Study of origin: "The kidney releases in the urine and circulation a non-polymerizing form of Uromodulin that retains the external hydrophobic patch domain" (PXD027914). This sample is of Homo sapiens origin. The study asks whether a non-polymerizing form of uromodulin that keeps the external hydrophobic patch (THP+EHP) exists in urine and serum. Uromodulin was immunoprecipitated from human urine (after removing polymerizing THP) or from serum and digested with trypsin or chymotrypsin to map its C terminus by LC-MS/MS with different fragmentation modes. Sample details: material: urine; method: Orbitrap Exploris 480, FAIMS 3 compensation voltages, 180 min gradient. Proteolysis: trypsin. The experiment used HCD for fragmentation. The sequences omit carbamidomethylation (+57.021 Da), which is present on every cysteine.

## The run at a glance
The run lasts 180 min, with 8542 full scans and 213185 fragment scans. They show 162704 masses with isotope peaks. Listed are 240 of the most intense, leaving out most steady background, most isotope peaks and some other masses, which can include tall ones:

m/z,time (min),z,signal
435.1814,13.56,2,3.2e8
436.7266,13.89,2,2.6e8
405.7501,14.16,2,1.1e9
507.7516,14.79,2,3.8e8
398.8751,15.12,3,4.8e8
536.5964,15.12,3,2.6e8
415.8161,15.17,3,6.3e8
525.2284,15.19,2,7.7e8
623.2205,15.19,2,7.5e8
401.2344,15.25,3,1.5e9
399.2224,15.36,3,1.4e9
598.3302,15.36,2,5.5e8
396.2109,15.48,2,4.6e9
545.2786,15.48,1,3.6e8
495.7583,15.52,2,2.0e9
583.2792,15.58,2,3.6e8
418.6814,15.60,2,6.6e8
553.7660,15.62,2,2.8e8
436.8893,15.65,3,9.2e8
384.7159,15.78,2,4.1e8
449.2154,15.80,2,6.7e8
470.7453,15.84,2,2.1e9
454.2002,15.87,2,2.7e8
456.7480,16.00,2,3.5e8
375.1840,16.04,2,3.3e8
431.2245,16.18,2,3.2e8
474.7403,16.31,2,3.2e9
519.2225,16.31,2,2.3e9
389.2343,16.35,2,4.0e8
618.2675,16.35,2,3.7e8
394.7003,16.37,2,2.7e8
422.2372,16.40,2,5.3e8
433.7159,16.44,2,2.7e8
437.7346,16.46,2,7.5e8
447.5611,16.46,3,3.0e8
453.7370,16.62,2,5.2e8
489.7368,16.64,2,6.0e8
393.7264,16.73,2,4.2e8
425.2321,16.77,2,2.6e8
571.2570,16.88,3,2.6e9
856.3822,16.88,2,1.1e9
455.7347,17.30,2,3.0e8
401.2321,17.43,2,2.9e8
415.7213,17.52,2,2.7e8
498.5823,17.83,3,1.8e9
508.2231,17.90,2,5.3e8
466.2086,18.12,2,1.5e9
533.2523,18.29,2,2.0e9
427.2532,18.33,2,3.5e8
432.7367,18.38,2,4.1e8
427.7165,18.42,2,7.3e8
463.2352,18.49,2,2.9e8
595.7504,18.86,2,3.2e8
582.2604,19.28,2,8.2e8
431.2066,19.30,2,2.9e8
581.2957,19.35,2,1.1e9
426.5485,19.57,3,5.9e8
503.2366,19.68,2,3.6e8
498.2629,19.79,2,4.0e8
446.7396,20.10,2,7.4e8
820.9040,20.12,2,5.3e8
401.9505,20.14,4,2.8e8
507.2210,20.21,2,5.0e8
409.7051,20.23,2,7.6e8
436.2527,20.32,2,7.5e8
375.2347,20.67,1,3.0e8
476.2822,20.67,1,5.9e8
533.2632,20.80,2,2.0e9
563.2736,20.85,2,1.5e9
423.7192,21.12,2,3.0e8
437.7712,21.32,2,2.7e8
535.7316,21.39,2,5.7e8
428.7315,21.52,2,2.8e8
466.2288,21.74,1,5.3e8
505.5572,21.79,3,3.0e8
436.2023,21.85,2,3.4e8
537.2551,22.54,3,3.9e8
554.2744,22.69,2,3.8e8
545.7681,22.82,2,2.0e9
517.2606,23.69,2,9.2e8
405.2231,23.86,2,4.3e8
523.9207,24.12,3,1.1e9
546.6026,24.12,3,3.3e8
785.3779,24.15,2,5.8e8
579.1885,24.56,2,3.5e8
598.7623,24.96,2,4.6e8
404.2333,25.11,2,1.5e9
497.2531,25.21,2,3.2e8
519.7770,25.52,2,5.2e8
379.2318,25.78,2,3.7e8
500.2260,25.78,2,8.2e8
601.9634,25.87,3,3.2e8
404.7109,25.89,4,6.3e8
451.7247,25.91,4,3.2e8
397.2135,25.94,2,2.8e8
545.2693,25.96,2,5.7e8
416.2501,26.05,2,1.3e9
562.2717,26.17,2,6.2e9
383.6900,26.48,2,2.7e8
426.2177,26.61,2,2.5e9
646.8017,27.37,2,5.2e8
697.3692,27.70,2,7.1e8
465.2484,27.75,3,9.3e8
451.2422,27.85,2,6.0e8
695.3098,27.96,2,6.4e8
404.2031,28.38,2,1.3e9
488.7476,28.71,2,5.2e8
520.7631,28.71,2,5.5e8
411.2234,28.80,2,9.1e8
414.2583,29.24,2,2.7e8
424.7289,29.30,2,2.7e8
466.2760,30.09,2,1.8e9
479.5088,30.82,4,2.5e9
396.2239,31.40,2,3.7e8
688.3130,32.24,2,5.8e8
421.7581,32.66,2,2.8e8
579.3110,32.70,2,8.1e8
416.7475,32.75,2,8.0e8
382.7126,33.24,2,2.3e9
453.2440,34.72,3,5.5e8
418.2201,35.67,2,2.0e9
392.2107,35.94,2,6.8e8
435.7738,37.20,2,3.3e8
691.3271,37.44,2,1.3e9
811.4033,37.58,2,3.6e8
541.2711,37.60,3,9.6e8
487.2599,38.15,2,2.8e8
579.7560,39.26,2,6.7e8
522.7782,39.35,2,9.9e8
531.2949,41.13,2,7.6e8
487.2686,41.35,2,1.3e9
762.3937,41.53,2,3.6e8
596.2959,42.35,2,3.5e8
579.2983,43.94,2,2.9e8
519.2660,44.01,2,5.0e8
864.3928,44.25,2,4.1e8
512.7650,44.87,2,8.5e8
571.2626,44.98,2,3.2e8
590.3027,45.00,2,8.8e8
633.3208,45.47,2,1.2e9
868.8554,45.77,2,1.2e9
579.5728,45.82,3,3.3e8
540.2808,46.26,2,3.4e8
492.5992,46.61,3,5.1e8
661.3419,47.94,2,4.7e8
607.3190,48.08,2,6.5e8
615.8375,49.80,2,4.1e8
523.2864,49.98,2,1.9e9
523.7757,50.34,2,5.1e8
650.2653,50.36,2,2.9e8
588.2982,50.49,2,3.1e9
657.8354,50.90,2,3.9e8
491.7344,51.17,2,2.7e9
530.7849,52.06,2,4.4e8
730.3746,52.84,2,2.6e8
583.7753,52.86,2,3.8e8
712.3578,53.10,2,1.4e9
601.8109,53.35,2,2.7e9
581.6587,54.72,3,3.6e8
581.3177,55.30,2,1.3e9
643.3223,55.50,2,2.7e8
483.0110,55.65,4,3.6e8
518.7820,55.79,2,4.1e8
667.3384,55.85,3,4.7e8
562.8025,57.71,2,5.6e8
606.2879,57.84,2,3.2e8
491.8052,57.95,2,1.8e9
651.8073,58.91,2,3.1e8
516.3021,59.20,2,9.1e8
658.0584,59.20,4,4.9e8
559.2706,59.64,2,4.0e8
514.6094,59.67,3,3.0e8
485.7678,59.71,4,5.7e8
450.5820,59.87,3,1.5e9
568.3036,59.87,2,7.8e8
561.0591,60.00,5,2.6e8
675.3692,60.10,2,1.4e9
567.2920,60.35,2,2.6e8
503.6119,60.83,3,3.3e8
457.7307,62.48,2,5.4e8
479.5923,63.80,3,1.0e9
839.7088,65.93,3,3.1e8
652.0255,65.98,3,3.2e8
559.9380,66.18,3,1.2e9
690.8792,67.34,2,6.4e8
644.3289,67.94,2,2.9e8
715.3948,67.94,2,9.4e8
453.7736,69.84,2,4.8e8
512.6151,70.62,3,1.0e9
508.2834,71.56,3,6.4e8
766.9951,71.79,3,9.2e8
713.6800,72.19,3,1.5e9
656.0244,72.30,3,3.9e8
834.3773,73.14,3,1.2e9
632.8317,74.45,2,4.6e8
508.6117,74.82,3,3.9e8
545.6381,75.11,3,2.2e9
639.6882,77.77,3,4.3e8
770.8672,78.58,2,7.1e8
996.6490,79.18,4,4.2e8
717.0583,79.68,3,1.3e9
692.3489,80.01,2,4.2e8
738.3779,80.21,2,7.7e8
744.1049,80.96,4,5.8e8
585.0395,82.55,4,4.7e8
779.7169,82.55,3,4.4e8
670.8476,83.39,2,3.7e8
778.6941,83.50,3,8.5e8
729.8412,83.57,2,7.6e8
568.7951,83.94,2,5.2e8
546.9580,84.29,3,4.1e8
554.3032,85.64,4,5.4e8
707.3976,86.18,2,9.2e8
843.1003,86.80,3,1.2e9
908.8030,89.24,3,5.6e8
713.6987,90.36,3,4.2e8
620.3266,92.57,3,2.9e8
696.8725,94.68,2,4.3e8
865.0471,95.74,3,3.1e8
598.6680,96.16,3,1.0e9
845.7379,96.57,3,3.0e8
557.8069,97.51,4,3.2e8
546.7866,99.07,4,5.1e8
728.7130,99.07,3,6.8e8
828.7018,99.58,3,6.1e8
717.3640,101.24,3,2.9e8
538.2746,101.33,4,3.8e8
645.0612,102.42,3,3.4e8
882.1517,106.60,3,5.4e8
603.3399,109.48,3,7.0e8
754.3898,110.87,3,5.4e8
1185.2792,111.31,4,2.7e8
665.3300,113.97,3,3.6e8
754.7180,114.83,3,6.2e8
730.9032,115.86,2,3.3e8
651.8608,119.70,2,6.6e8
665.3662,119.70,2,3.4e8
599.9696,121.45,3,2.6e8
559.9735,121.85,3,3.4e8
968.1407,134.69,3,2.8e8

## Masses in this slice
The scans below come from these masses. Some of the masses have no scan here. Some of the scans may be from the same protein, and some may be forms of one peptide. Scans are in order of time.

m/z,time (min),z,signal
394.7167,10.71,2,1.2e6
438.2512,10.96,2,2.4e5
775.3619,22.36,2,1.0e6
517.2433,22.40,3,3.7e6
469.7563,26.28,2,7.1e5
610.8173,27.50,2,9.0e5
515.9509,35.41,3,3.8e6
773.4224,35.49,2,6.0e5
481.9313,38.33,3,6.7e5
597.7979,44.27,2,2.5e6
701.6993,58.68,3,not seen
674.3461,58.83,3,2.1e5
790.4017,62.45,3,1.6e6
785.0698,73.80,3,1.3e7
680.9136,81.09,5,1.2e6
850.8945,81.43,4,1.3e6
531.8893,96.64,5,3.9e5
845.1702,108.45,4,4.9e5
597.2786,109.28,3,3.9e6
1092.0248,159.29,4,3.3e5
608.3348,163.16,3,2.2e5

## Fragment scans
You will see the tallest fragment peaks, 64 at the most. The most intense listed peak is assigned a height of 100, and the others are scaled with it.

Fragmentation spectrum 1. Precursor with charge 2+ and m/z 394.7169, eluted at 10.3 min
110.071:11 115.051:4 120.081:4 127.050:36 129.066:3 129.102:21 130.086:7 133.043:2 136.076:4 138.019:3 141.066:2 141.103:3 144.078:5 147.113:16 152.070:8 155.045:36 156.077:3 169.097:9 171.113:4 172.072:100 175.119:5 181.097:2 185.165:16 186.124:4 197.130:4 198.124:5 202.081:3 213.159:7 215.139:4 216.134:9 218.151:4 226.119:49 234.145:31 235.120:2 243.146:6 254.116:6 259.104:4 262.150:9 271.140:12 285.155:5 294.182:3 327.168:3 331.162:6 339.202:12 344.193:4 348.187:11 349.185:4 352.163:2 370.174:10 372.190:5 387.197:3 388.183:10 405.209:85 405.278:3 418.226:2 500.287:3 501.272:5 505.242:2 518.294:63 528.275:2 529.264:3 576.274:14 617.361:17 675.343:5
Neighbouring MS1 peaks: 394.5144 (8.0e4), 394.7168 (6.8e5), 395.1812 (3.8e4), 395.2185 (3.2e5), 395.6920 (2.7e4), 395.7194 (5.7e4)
Peak identities:
  147.113 y1 +K
  234.145 y2 +S
  348.187 y3 +N
  405.209 y4 +G
  518.294 y5 +L
  617.361 y6 +V
  172.072 b2 +GN
  271.140 b3 +V
  129.102 y1-H2O
  130.086 y1-NH3
  216.134 y2-H2O
  331.162 y3-NH3
  387.197 y4-H2O
  388.183 y4-NH3
  500.287 y5-H2O
  501.272 y5-NH3
  155.045 b2-NH3
  254.116 b3-NH3
  144.078 a2
  243.146 a3
  171.113 internal LG
  185.165 internal VL-CO
  202.081 internal NS
  213.159 internal VL
  259.104 internal GNS
  285.155 internal LGN
  372.190 internal LGNS
ID: GNVLGNSK - 99%
From: Golgi membrane protein 1 (GOLM1, Q8NBJ4)

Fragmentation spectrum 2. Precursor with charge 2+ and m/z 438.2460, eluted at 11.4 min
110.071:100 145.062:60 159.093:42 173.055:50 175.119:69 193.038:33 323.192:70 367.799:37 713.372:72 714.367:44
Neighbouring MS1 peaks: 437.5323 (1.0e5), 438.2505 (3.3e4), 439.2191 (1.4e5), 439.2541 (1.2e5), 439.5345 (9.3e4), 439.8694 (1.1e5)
Peak identities: no ion series assigned
ID: unknown

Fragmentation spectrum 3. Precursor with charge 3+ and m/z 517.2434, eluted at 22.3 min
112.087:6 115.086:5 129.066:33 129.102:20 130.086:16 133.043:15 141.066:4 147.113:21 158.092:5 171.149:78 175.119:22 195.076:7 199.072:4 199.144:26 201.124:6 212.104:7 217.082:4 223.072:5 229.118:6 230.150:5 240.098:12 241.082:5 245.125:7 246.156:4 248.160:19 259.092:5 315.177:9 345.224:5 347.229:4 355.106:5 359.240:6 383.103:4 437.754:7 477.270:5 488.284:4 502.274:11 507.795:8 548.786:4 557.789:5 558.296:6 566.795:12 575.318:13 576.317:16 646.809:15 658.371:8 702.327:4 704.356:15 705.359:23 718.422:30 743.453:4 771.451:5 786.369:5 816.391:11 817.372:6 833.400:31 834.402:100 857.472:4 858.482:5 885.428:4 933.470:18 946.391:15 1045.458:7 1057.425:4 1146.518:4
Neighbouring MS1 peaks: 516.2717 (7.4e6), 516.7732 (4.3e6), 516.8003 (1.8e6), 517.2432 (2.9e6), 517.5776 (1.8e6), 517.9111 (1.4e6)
Peak identities:
  147.113 y1 +K
  248.160 y2 +T
  347.229 y3 +V
  437.754 y7^2
  502.274 y8^2 +E
  566.795 y9^2 +E
  646.809 y10^2 +C
  129.102 y1-H2O
  130.086 y1-NH3
  230.150 y2-H2O
  857.472 y7-NH3
  557.789 y9-H2O^2
  702.327 y11-NH3^2
  240.098 b2-H2O
  241.082 b2-NH3
  1057.425 b8-NH3
  112.087 R-NH3 immonium
  133.043 C(cam) immonium
ID: EQCEERIEEVTK - 99%
From: Golgi membrane protein 1 (GOLM1, Q8NBJ4)
Looks chimeric with: GTRPFVISR (2+), giving y1 175.119, b3 315.177, b6 658.371, y6 718.422, b7 771.451, b8 858.482

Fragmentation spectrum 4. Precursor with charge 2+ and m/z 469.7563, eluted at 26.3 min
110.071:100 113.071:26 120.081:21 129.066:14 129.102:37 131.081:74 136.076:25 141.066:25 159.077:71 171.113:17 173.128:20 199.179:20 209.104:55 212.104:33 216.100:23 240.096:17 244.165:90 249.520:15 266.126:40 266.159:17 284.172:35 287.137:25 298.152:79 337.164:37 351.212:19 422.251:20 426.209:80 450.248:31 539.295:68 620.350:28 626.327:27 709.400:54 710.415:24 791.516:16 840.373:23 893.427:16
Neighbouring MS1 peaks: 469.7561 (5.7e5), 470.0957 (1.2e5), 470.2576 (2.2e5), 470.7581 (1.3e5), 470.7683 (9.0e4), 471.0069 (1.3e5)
Peak identities:
  244.165 y2 +PK
  266.126 b2 +HQ
  337.164 b3 +A
  450.248 b4 +L
  129.102 y1-H2O
  422.251 a4
  110.071 H immonium
ID: HQALSGTPK - 95%
From: Tetraspanin-10 (TSPAN10, Q9H1Z9)

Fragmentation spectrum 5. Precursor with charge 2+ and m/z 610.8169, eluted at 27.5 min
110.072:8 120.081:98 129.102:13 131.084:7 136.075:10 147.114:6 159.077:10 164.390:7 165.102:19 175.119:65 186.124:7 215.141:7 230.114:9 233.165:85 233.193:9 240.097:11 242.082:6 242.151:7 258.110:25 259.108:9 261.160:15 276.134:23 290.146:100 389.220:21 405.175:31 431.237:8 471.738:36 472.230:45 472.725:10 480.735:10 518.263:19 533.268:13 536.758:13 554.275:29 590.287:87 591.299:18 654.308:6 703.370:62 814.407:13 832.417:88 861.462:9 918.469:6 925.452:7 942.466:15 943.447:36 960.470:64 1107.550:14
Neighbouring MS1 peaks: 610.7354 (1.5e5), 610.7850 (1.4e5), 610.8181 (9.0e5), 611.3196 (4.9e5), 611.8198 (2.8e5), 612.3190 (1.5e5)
Peak identities:
  175.119 y1 +R
  290.146 y2 +D
  405.175 y3 +D
  533.268 y4 +K
  590.287 y5 +G
  703.370 y6 +I
  832.417 y7 +E
  960.470 y8 +Q
  480.735 y8^2
  1107.550 y9 +F
  554.275 y9^2
  261.160 b2 +LF
  389.220 b3 +Q
  518.263 b4 +E
  814.407 y7-H2O
  942.466 y8-H2O
  943.447 y8-NH3
  471.738 y8-H2O^2
  472.230 y8-NH3^2
  233.165 a2
  186.124 internal GK
  230.114 internal QE-CO
  240.097 internal QE-H2O
  258.110 internal QE
  276.134 internal FQ
  120.081 F immonium
ID: LFQEIGKDDR - 99%
From: Serpin B12 (SERPINB12, Q96P63)

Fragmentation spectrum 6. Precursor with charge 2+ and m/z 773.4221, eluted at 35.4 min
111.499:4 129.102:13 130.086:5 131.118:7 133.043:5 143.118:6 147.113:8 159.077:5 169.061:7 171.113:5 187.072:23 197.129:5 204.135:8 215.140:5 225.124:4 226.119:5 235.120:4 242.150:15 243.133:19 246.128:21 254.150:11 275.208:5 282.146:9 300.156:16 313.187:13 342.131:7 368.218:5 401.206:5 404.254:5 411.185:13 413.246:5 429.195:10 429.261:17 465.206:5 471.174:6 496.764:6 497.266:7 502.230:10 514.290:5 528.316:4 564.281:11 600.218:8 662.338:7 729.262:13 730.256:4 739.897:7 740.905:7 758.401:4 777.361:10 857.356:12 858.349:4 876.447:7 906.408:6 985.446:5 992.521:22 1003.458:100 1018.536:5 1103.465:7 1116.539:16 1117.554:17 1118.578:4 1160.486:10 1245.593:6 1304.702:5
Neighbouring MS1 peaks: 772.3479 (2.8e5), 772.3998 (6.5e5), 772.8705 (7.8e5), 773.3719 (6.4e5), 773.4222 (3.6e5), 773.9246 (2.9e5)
Peak identities:
  147.113 y1 +K
  204.135 y2 +G
  528.316 y5 +VPQ
  758.401 y7 +TE
  992.521 y9 +PH
  496.764 y9^2
  1304.702 y13
  242.150 b2 +LQ
  313.187 b3 +A
  1018.536 b10
  129.102 y1-H2O
  130.086 y1-NH3
  225.124 b2-NH3
  497.266 y9^2 isotope
ID: LQAAGLPHTEVPQGK - 99%
From: Golgi membrane protein 1 (GOLM1, Q8NBJ4)
Looks chimeric with: EGLELPEDEEEKK (2+), giving b2 187.072, y2 275.208, b3 300.156, y3 404.254, y5 662.338, y6 777.361, y7 906.408, y8 1003.458, y9 1116.539, y10 1245.593

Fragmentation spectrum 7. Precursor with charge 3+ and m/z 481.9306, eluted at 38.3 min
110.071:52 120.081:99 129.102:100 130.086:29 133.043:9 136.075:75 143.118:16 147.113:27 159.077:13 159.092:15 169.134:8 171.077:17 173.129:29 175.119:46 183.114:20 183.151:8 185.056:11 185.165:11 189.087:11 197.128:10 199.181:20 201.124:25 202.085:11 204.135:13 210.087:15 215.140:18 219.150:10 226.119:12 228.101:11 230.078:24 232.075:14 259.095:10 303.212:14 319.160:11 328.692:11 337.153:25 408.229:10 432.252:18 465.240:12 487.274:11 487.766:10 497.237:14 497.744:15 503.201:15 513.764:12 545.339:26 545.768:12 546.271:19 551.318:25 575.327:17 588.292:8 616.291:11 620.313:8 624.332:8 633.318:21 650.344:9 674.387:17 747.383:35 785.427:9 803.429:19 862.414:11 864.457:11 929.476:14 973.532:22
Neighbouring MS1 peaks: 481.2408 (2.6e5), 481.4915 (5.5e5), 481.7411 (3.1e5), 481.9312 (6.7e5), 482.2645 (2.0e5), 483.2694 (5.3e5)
Peak identities:
  147.113 y1 +K
  303.212 y2 +R
  432.252 y3 +E
  545.339 y4 +L
  674.387 y5 +E
  803.429 y6 +E
  973.532 y8 +GL
  487.274 y8^2
  551.318 y9^2 +K
  230.078 b2 +DN
  129.102 y1-H2O
  130.086 y1-NH3
  328.692 y5-H2O^2
  785.427 y6-H2O
  624.332 b6-NH3
  202.085 a2
ID: DNLKGLEELERK - 99%
From: Serpin B12 (SERPINB12, Q96P63)

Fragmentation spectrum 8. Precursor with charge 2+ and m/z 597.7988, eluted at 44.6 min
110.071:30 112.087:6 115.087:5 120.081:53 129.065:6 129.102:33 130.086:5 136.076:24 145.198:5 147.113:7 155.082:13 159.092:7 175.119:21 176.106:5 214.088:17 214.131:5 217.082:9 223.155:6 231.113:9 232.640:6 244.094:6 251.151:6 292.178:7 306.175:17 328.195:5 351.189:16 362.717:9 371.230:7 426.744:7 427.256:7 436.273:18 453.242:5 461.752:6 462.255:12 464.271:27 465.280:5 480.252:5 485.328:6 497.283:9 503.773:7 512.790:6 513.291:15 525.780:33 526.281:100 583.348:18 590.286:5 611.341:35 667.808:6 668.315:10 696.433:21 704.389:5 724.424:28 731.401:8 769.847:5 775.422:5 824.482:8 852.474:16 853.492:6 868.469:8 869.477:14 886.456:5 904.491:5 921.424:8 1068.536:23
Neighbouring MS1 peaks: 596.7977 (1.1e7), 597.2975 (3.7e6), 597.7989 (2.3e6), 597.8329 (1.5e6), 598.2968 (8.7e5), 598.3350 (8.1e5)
Peak identities: no ion series assigned
ID: unassigned

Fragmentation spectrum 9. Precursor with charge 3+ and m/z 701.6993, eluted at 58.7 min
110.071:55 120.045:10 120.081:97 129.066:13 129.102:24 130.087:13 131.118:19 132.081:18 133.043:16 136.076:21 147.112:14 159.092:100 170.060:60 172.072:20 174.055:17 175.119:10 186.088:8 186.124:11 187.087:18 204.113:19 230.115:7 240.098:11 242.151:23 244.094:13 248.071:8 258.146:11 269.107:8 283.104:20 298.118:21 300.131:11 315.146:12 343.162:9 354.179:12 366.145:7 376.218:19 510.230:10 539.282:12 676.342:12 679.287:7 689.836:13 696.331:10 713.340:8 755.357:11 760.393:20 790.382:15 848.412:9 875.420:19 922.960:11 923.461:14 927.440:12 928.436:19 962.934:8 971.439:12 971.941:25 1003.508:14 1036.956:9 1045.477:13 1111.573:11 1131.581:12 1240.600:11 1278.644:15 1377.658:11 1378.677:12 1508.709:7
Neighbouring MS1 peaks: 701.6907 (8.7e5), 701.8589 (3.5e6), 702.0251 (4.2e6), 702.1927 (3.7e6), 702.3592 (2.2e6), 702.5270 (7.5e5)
Peak identities:
  175.119 y1 +R
  760.393 y6
  875.420 y7 +N[Deamidated]
  1003.508 y8 +K
  1131.581 y9 +Q
  1278.644 y10 +F
  242.151 b2 +LQ
  922.960 y15-NH3^2
  120.081 F immonium
  923.461 y15-NH3^2 isotope
ID: LQQDVLQFQKN[Deamidated]QTNLER - 65% / LQQDVLQFQKNQTN[Deamidated]LER - 15% / LQQDVLQFQKNQ[Deamidated]TNLER - 5%
From: Golgi membrane protein 1 (GOLM1, Q8NBJ4)

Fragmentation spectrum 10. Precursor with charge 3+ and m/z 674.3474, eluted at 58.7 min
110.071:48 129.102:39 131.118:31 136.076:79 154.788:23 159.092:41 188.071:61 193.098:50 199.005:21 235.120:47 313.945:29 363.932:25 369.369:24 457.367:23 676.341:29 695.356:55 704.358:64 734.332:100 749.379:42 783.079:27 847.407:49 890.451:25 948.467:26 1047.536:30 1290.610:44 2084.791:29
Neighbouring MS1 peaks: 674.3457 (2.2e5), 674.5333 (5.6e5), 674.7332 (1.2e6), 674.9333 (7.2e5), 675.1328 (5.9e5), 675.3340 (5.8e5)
Peak identities:
  734.332 y6
  847.407 y7 +L
  948.467 y8 +T
  1047.536 y9 +V
  1290.610 y12 +GAN[Deamidated]
  695.356 y13^2 +V
  890.451 y17^2
  110.071 H immonium
ID: LQGVPHVGAN[Deamidated]VTLSCQSPR - 85%
From: Endothelial cell-selective adhesion molecule (ESAM, Q96AP7)

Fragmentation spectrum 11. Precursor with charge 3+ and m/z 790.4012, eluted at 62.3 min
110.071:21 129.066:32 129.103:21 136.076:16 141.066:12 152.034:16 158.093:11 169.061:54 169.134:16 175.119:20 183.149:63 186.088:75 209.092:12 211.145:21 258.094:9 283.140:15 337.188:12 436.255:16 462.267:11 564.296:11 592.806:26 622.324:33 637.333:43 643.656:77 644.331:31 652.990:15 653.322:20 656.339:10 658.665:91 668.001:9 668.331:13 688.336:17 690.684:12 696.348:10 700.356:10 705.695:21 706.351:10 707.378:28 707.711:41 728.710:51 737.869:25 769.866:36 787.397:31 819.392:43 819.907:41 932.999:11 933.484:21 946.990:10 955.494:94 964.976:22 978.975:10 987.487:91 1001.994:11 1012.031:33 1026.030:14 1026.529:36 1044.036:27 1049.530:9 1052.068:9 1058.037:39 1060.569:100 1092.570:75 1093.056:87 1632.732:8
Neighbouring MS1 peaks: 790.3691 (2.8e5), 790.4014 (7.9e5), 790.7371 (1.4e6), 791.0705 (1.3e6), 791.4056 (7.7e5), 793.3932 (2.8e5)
Peak identities:
  175.119 y1 +R
  462.267 y4 +LSS
  564.296 y10^2
  688.336 y12^2 +TM[Oxidation]
  769.866 y13^2 +Y
  819.392 y14^2 +V
  987.487 y17^2 +E[Dehydrated]PK
  1044.036 y18^2 +L
  1092.570 y19^2 +P
  728.710 y19^3
  186.088 b2 +GQ
  283.140 b3 +P
  955.494 y8-H2O
  656.339 y12-CH4SO^2
  737.869 y13-CH4SO^2
  787.397 y14-CH4SO^2
  978.975 y17-NH3^2
  1012.031 y18-CH4SO^2
  169.061 b2-NH3
  158.093 a2
  337.188 internal E[Dehydrated]PK
  436.255 internal E[Dehydrated]PKV
  136.076 Y immonium
ID: GQPLE[Dehydrated]PKVYTM[Oxidation]GPPREELSSR - 35%

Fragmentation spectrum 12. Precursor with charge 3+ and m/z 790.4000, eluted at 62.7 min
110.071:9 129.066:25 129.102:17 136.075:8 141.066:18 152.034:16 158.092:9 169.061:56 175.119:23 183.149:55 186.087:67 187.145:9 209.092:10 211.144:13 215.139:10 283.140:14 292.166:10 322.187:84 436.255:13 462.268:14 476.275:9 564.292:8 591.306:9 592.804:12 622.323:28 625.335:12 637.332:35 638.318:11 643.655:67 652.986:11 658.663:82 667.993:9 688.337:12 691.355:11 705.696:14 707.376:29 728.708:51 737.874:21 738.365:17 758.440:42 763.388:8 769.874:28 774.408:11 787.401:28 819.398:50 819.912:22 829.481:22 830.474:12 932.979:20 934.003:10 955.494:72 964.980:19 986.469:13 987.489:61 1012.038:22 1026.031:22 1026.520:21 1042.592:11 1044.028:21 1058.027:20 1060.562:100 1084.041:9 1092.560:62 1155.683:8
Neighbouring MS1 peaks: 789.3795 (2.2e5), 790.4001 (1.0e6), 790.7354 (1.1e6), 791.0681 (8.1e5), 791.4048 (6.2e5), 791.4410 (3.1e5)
Peak identities:
  175.119 y1 +R
  462.268 y4 +LSS
  591.306 y5 +E
  564.292 y10^2
  688.337 y12^2 +TM[Oxidation]
  769.874 y13^2 +Y
  819.398 y14^2 +V
  987.489 y17^2 +E[Dehydrated]PK
  1044.028 y18^2 +L
  1092.560 y19^2 +P
  728.708 y19^3
  186.087 b2 +GQ
  283.140 b3 +P
  955.494 y8-H2O
  787.401 y14-CH4SO^2
  1012.038 y18-CH4SO^2
  1060.562 y19-CH4SO^2
  1084.041 y19-NH3^2
  169.061 b2-NH3
  738.365 b14-H2O^2
  158.092 a2
  436.255 internal E[Dehydrated]PKV
  136.075 Y immonium
ID: GQPLE[Dehydrated]PKVYTM[Oxidation]GPPREELSSR - 85%

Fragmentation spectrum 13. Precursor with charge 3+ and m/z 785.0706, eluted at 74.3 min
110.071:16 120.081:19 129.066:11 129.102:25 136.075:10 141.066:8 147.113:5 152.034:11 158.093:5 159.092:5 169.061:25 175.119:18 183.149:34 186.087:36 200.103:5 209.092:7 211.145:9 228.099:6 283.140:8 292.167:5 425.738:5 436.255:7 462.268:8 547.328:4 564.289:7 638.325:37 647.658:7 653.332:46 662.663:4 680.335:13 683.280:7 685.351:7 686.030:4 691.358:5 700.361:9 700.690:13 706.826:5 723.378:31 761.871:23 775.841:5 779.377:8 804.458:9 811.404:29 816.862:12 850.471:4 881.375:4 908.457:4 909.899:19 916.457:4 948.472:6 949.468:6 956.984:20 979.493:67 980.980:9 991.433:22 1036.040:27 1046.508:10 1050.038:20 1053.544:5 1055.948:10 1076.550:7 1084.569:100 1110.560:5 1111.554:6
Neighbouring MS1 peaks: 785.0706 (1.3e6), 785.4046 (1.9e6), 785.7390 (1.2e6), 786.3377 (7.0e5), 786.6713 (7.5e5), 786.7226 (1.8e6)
Peak identities:
  175.119 y1 +R
  462.268 y4 +LSS
  564.289 y10^2
  680.335 y12^2 +TM
  761.871 y13^2 +Y
  811.404 y14^2 +V
  979.493 y17^2 +E[Dehydrated]PK
  1036.040 y18^2 +L
  1084.569 y19^2 +P
  723.378 y19^3
  186.087 b2 +GQ
  283.140 b3 +P
  1110.560 y10-NH3
  169.061 b2-NH3
  158.093 a2
  183.149 internal PL-CO
  209.092 internal E[Dehydrated]P
  211.145 internal PL
  436.255 internal E[Dehydrated]PKV
  547.328 internal PLE[Dehydrated]PK
  136.075 Y immonium
  1111.554 y10-NH3 isotope
ID: GQPLE[Dehydrated]PKVYTMGPPREELSSR - 35%

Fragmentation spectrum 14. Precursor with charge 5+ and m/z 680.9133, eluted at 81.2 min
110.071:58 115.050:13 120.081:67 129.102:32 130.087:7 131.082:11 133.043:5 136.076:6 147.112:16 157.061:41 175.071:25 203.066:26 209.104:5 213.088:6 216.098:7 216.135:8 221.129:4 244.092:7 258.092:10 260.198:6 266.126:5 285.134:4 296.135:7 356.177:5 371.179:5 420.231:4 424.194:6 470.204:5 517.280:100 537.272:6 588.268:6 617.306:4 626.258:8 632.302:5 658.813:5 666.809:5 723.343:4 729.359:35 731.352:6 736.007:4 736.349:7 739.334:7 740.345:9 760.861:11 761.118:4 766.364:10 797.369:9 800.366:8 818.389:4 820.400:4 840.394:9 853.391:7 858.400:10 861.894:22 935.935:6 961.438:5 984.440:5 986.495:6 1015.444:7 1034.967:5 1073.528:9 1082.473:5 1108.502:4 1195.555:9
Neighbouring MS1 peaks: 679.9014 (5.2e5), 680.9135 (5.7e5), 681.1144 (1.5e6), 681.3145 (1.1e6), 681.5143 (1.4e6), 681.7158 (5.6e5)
Peak identities:
  147.112 y1 +K
  260.198 y2 +L
  420.231 y3 +C
  517.280 y4 +P
  632.302 y5 +D
  729.359 y6 +P
  858.400 y7 +E
  986.495 y8 +K
  1073.528 y9 +S
  537.272 y9^2
  658.813 y11^2 +NE
  766.364 y13^2 +SQ
  961.438 y16^2 +NEF
  1034.967 y17^2 +F
  736.007 y18^3 +H
  203.066 b2 +SD
  626.258 b6
  739.334 b7 +I
  1082.473 b10 +DEV
  1195.555 b11 +L
  666.809 b12^2 +H
  740.345 b13^2 +F
  797.369 b14^2 +N
  861.894 b15^2 +E
  129.102 y1-H2O
  130.087 y1-NH3
  356.177 y6-H2O^2
  840.394 y7-H2O
  731.352 b13-H2O^2
  853.391 b15-NH3^2
  175.071 a2
  209.104 internal AH
  213.088 internal PD
  216.098 internal SQ
  216.135 internal SK
  244.092 internal NE
  258.092 internal PC
  266.126 internal HQ
  285.134 internal HF
  296.135 internal SAH
  424.194 internal SAHQ
  110.071 H immonium
  120.081 F immonium
  133.043 C(cam) immonium
ID: SDSAHQIDEVLHFNEFSQNESKEPDPCLK - 99%
From: Serpin B12 (SERPINB12, Q96P63)

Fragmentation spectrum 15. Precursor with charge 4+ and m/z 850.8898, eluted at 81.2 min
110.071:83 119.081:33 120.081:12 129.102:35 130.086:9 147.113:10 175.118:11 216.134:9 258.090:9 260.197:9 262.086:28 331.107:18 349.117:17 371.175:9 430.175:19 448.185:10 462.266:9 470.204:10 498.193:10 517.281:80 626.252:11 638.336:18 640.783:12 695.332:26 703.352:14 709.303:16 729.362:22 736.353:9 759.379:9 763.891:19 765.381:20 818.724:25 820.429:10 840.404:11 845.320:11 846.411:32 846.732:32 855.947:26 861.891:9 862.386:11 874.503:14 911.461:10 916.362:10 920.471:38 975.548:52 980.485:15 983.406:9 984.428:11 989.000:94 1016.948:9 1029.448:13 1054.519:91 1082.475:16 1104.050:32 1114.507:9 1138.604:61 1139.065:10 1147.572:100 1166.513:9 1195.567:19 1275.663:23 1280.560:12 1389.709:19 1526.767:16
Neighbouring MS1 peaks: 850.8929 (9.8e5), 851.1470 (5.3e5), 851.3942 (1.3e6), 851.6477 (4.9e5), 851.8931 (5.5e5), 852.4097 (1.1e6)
The same neutral mass as scan 14, at another charge and at about the same time. The peaks in common include that scan's b6, b10, b11, b15^2, y1, y2, y4 and y6.
Peak identities:
  147.113 y1 +K
  260.197 y2 +L
  517.281 y4 +PC
  729.362 y6 +PD
  498.193 b5
  626.252 b6 +Q
  983.406 b9 +IDE
  1082.475 b10 +V
  1195.567 b11 +L
  861.891 b15^2
  129.102 y1-H2O
  130.086 y1-NH3
  371.175 internal PCL
  110.071 H immonium
  120.081 F immonium
  862.386 b15^2 isotope
ID: SDSAHQIDEVLHFNEFSQNESKEPDPCLK - 90%
From: Serpin B12 (SERPINB12, Q96P63)

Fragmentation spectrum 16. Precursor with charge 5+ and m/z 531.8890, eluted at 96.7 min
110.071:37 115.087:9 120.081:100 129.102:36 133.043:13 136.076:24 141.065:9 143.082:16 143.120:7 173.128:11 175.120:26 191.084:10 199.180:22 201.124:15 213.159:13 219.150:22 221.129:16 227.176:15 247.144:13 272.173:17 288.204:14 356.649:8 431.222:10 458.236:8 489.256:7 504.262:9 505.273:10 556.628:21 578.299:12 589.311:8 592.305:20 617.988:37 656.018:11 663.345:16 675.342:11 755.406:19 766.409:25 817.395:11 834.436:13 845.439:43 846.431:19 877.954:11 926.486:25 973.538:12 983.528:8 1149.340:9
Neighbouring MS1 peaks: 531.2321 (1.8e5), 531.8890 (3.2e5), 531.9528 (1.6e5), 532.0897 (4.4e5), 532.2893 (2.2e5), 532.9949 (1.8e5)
Peak identities:
  175.120 y1 +R
  675.342 y5
  845.439 y7 +GL
  973.538 y8 +K
  834.436 y14^2
  556.628 y14^3
  877.954 y15^2 +S
  926.486 y16^2 +P
  617.988 y16^3
  201.124 b2 +LS
  578.299 b5 +MFV
  173.128 a2
  199.180 internal LL-CO
  213.159 internal VL
  219.150 internal FV-CO
  227.176 internal LL
  247.144 internal FV
  110.071 H immonium
  120.081 F immonium
ID: LSMFVLLPSHSKDNLKGLEELER - 90%
From: Serpin B12 (SERPINB12, Q96P63)

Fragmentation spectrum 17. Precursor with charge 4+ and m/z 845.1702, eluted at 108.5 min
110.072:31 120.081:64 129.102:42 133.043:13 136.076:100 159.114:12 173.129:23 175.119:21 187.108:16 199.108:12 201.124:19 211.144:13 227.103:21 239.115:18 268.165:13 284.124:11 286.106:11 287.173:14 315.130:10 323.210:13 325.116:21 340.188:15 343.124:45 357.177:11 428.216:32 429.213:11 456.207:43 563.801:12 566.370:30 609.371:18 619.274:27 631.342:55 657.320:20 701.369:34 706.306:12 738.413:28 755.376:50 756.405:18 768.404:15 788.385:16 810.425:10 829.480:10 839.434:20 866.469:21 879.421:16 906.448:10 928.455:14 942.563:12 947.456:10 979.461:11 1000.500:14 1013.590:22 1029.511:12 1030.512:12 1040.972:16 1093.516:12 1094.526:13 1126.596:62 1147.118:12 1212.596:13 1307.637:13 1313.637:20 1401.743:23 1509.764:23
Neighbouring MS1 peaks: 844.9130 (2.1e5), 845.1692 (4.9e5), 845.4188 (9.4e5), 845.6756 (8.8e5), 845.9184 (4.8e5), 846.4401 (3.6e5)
Peak identities: no ion series assigned
ID: no reliable match

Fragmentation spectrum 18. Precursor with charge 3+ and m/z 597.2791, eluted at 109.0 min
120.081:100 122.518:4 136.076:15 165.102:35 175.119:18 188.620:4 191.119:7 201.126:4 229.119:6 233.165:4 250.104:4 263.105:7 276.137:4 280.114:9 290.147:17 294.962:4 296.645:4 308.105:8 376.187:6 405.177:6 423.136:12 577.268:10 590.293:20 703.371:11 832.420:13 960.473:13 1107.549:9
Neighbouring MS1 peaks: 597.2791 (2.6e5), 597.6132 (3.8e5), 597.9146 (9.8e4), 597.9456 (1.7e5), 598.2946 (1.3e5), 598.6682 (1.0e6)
Against scan 5, this peptide measures about 569.20 Da heavier. Recurring here: scan 5's y1, y2, y3, y5, y6, y7, y8 and y9.
Peak identities:
  175.119 y1 +R
  290.147 y2 +D
  405.177 y3 +D
  590.293 y5 +GK
  703.371 y6 +I
  832.420 y7 +E
  960.473 y8 +Q
  1107.549 y9 +F
  308.105 b2 +FC
  280.114 a2
  201.126 internal DL-CO
  229.119 internal DL
  263.105 internal FD
  276.137 internal FQ
  376.187 internal FDL
  423.136 internal CFD
  120.081 F immonium
ID: FCFDLFQEIGKDDR - 99%
From: Serpin B12 (SERPINB12, Q96P63)

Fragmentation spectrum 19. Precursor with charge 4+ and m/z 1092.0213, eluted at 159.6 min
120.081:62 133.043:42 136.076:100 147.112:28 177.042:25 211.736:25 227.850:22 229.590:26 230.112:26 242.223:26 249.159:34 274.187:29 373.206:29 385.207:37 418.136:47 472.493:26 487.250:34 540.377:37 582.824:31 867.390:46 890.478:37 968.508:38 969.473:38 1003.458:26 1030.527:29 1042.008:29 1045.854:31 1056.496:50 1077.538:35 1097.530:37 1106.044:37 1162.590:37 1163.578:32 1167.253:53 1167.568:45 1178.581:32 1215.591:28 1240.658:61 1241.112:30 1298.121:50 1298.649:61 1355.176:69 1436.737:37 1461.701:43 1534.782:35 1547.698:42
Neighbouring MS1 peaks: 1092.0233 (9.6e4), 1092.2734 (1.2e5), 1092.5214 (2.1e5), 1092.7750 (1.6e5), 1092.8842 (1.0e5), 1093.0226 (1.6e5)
Peak identities:
  147.112 y1 +K
  373.206 y3 +PE
  487.250 y4 +N
  890.478 y7 +FQK
  1534.782 y13
  1042.008 y17^2
  1106.044 y18^2 +Q
  1162.590 y19^2 +I
  1298.121 y22^2 +DGV
  867.390 b7
  1077.538 b9 +PI
  1097.530 y18-NH3^2
  249.159 a2
  385.207 internal LDGV
  120.081 F immonium
  133.043 C(cam) immonium
  136.076 Y immonium
ID: LYGEQEFPICQEYLDGVIQFYHTTIESVDFQKNPEK - 90%
From: Serpin B12 (SERPINB12, Q96P63)

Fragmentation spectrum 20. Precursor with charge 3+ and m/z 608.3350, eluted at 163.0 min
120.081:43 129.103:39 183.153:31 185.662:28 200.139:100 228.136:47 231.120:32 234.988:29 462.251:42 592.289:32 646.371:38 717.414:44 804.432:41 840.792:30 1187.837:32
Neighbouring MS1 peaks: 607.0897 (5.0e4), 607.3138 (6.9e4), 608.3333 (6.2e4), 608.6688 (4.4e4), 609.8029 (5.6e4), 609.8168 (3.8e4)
Peak identities:
  462.251 y4
  646.371 y6 +AL
  717.414 y7 +A
  804.432 y8 +S
  228.136 b2 +NI
  200.139 a2
  120.081 F immonium
ID: NIFFSPLSLSAALGMVR - 90%
From: Serpin B12 (SERPINB12, Q96P63)

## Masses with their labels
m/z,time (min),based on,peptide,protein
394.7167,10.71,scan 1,GNVLGNSK,GOLM1
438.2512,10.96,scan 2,unassigned,-
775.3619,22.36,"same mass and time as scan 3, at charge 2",EQCEERIEEVTK,GOLM1
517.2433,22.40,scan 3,EQCEERIEEVTK,GOLM1
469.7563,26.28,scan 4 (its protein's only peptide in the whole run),HQALSGTPK,TSPAN10 (rests on one peptide)
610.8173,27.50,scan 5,LFQEIGKDDR,SERPINB12
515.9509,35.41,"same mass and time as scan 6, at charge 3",LQAAGLPHTEVPQGK,GOLM1
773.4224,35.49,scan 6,LQAAGLPHTEVPQGK,GOLM1
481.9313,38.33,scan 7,DNLKGLEELERK,SERPINB12
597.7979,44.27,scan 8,unassigned,-
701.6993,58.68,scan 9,LQQDVLQFQKN[Deamidated]QTNLER (site uncertain),GOLM1
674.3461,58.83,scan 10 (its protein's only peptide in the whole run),LQGVPHVGAN[Deamidated]VTLSCQSPR,ESAM (rests on one peptide)
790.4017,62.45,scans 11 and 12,GQPLE[Dehydrated]PKVYTM[Oxidation]GPPREELSSR,-
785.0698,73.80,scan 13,GQPLE[Dehydrated]PKVYTMGPPREELSSR (only a guess),-
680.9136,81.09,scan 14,SDSAHQIDEVLHFNEFSQNESKEPDPCLK,SERPINB12
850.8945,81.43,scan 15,SDSAHQIDEVLHFNEFSQNESKEPDPCLK,SERPINB12
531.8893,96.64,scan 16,LSMFVLLPSHSKDNLKGLEELER,SERPINB12
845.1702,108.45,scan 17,unassigned,-
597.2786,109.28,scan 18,FCFDLFQEIGKDDR,SERPINB12
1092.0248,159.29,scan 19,LYGEQEFPICQEYLDGVIQFYHTTIESVDFQKNPEK,SERPINB12
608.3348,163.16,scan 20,NIFFSPLSLSAALGMVR,SERPINB12

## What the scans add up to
- Scans 1, 3, 6 and 9: 4 peptides of Golgi membrane protein 1 (GOLM1, Q8NBJ4). These scans cover residues 134-150, 168-179 and 210-232 of its 401 residues.
- Scans 5, 7, 14, 15, 16, 18, 19 and 20: 7 peptides of Serpin B12 (SERPINB12, Q96P63). These scans cover residues 11-24, 27-43, 48-76, 118-153 and 252-275 of its 405 residues.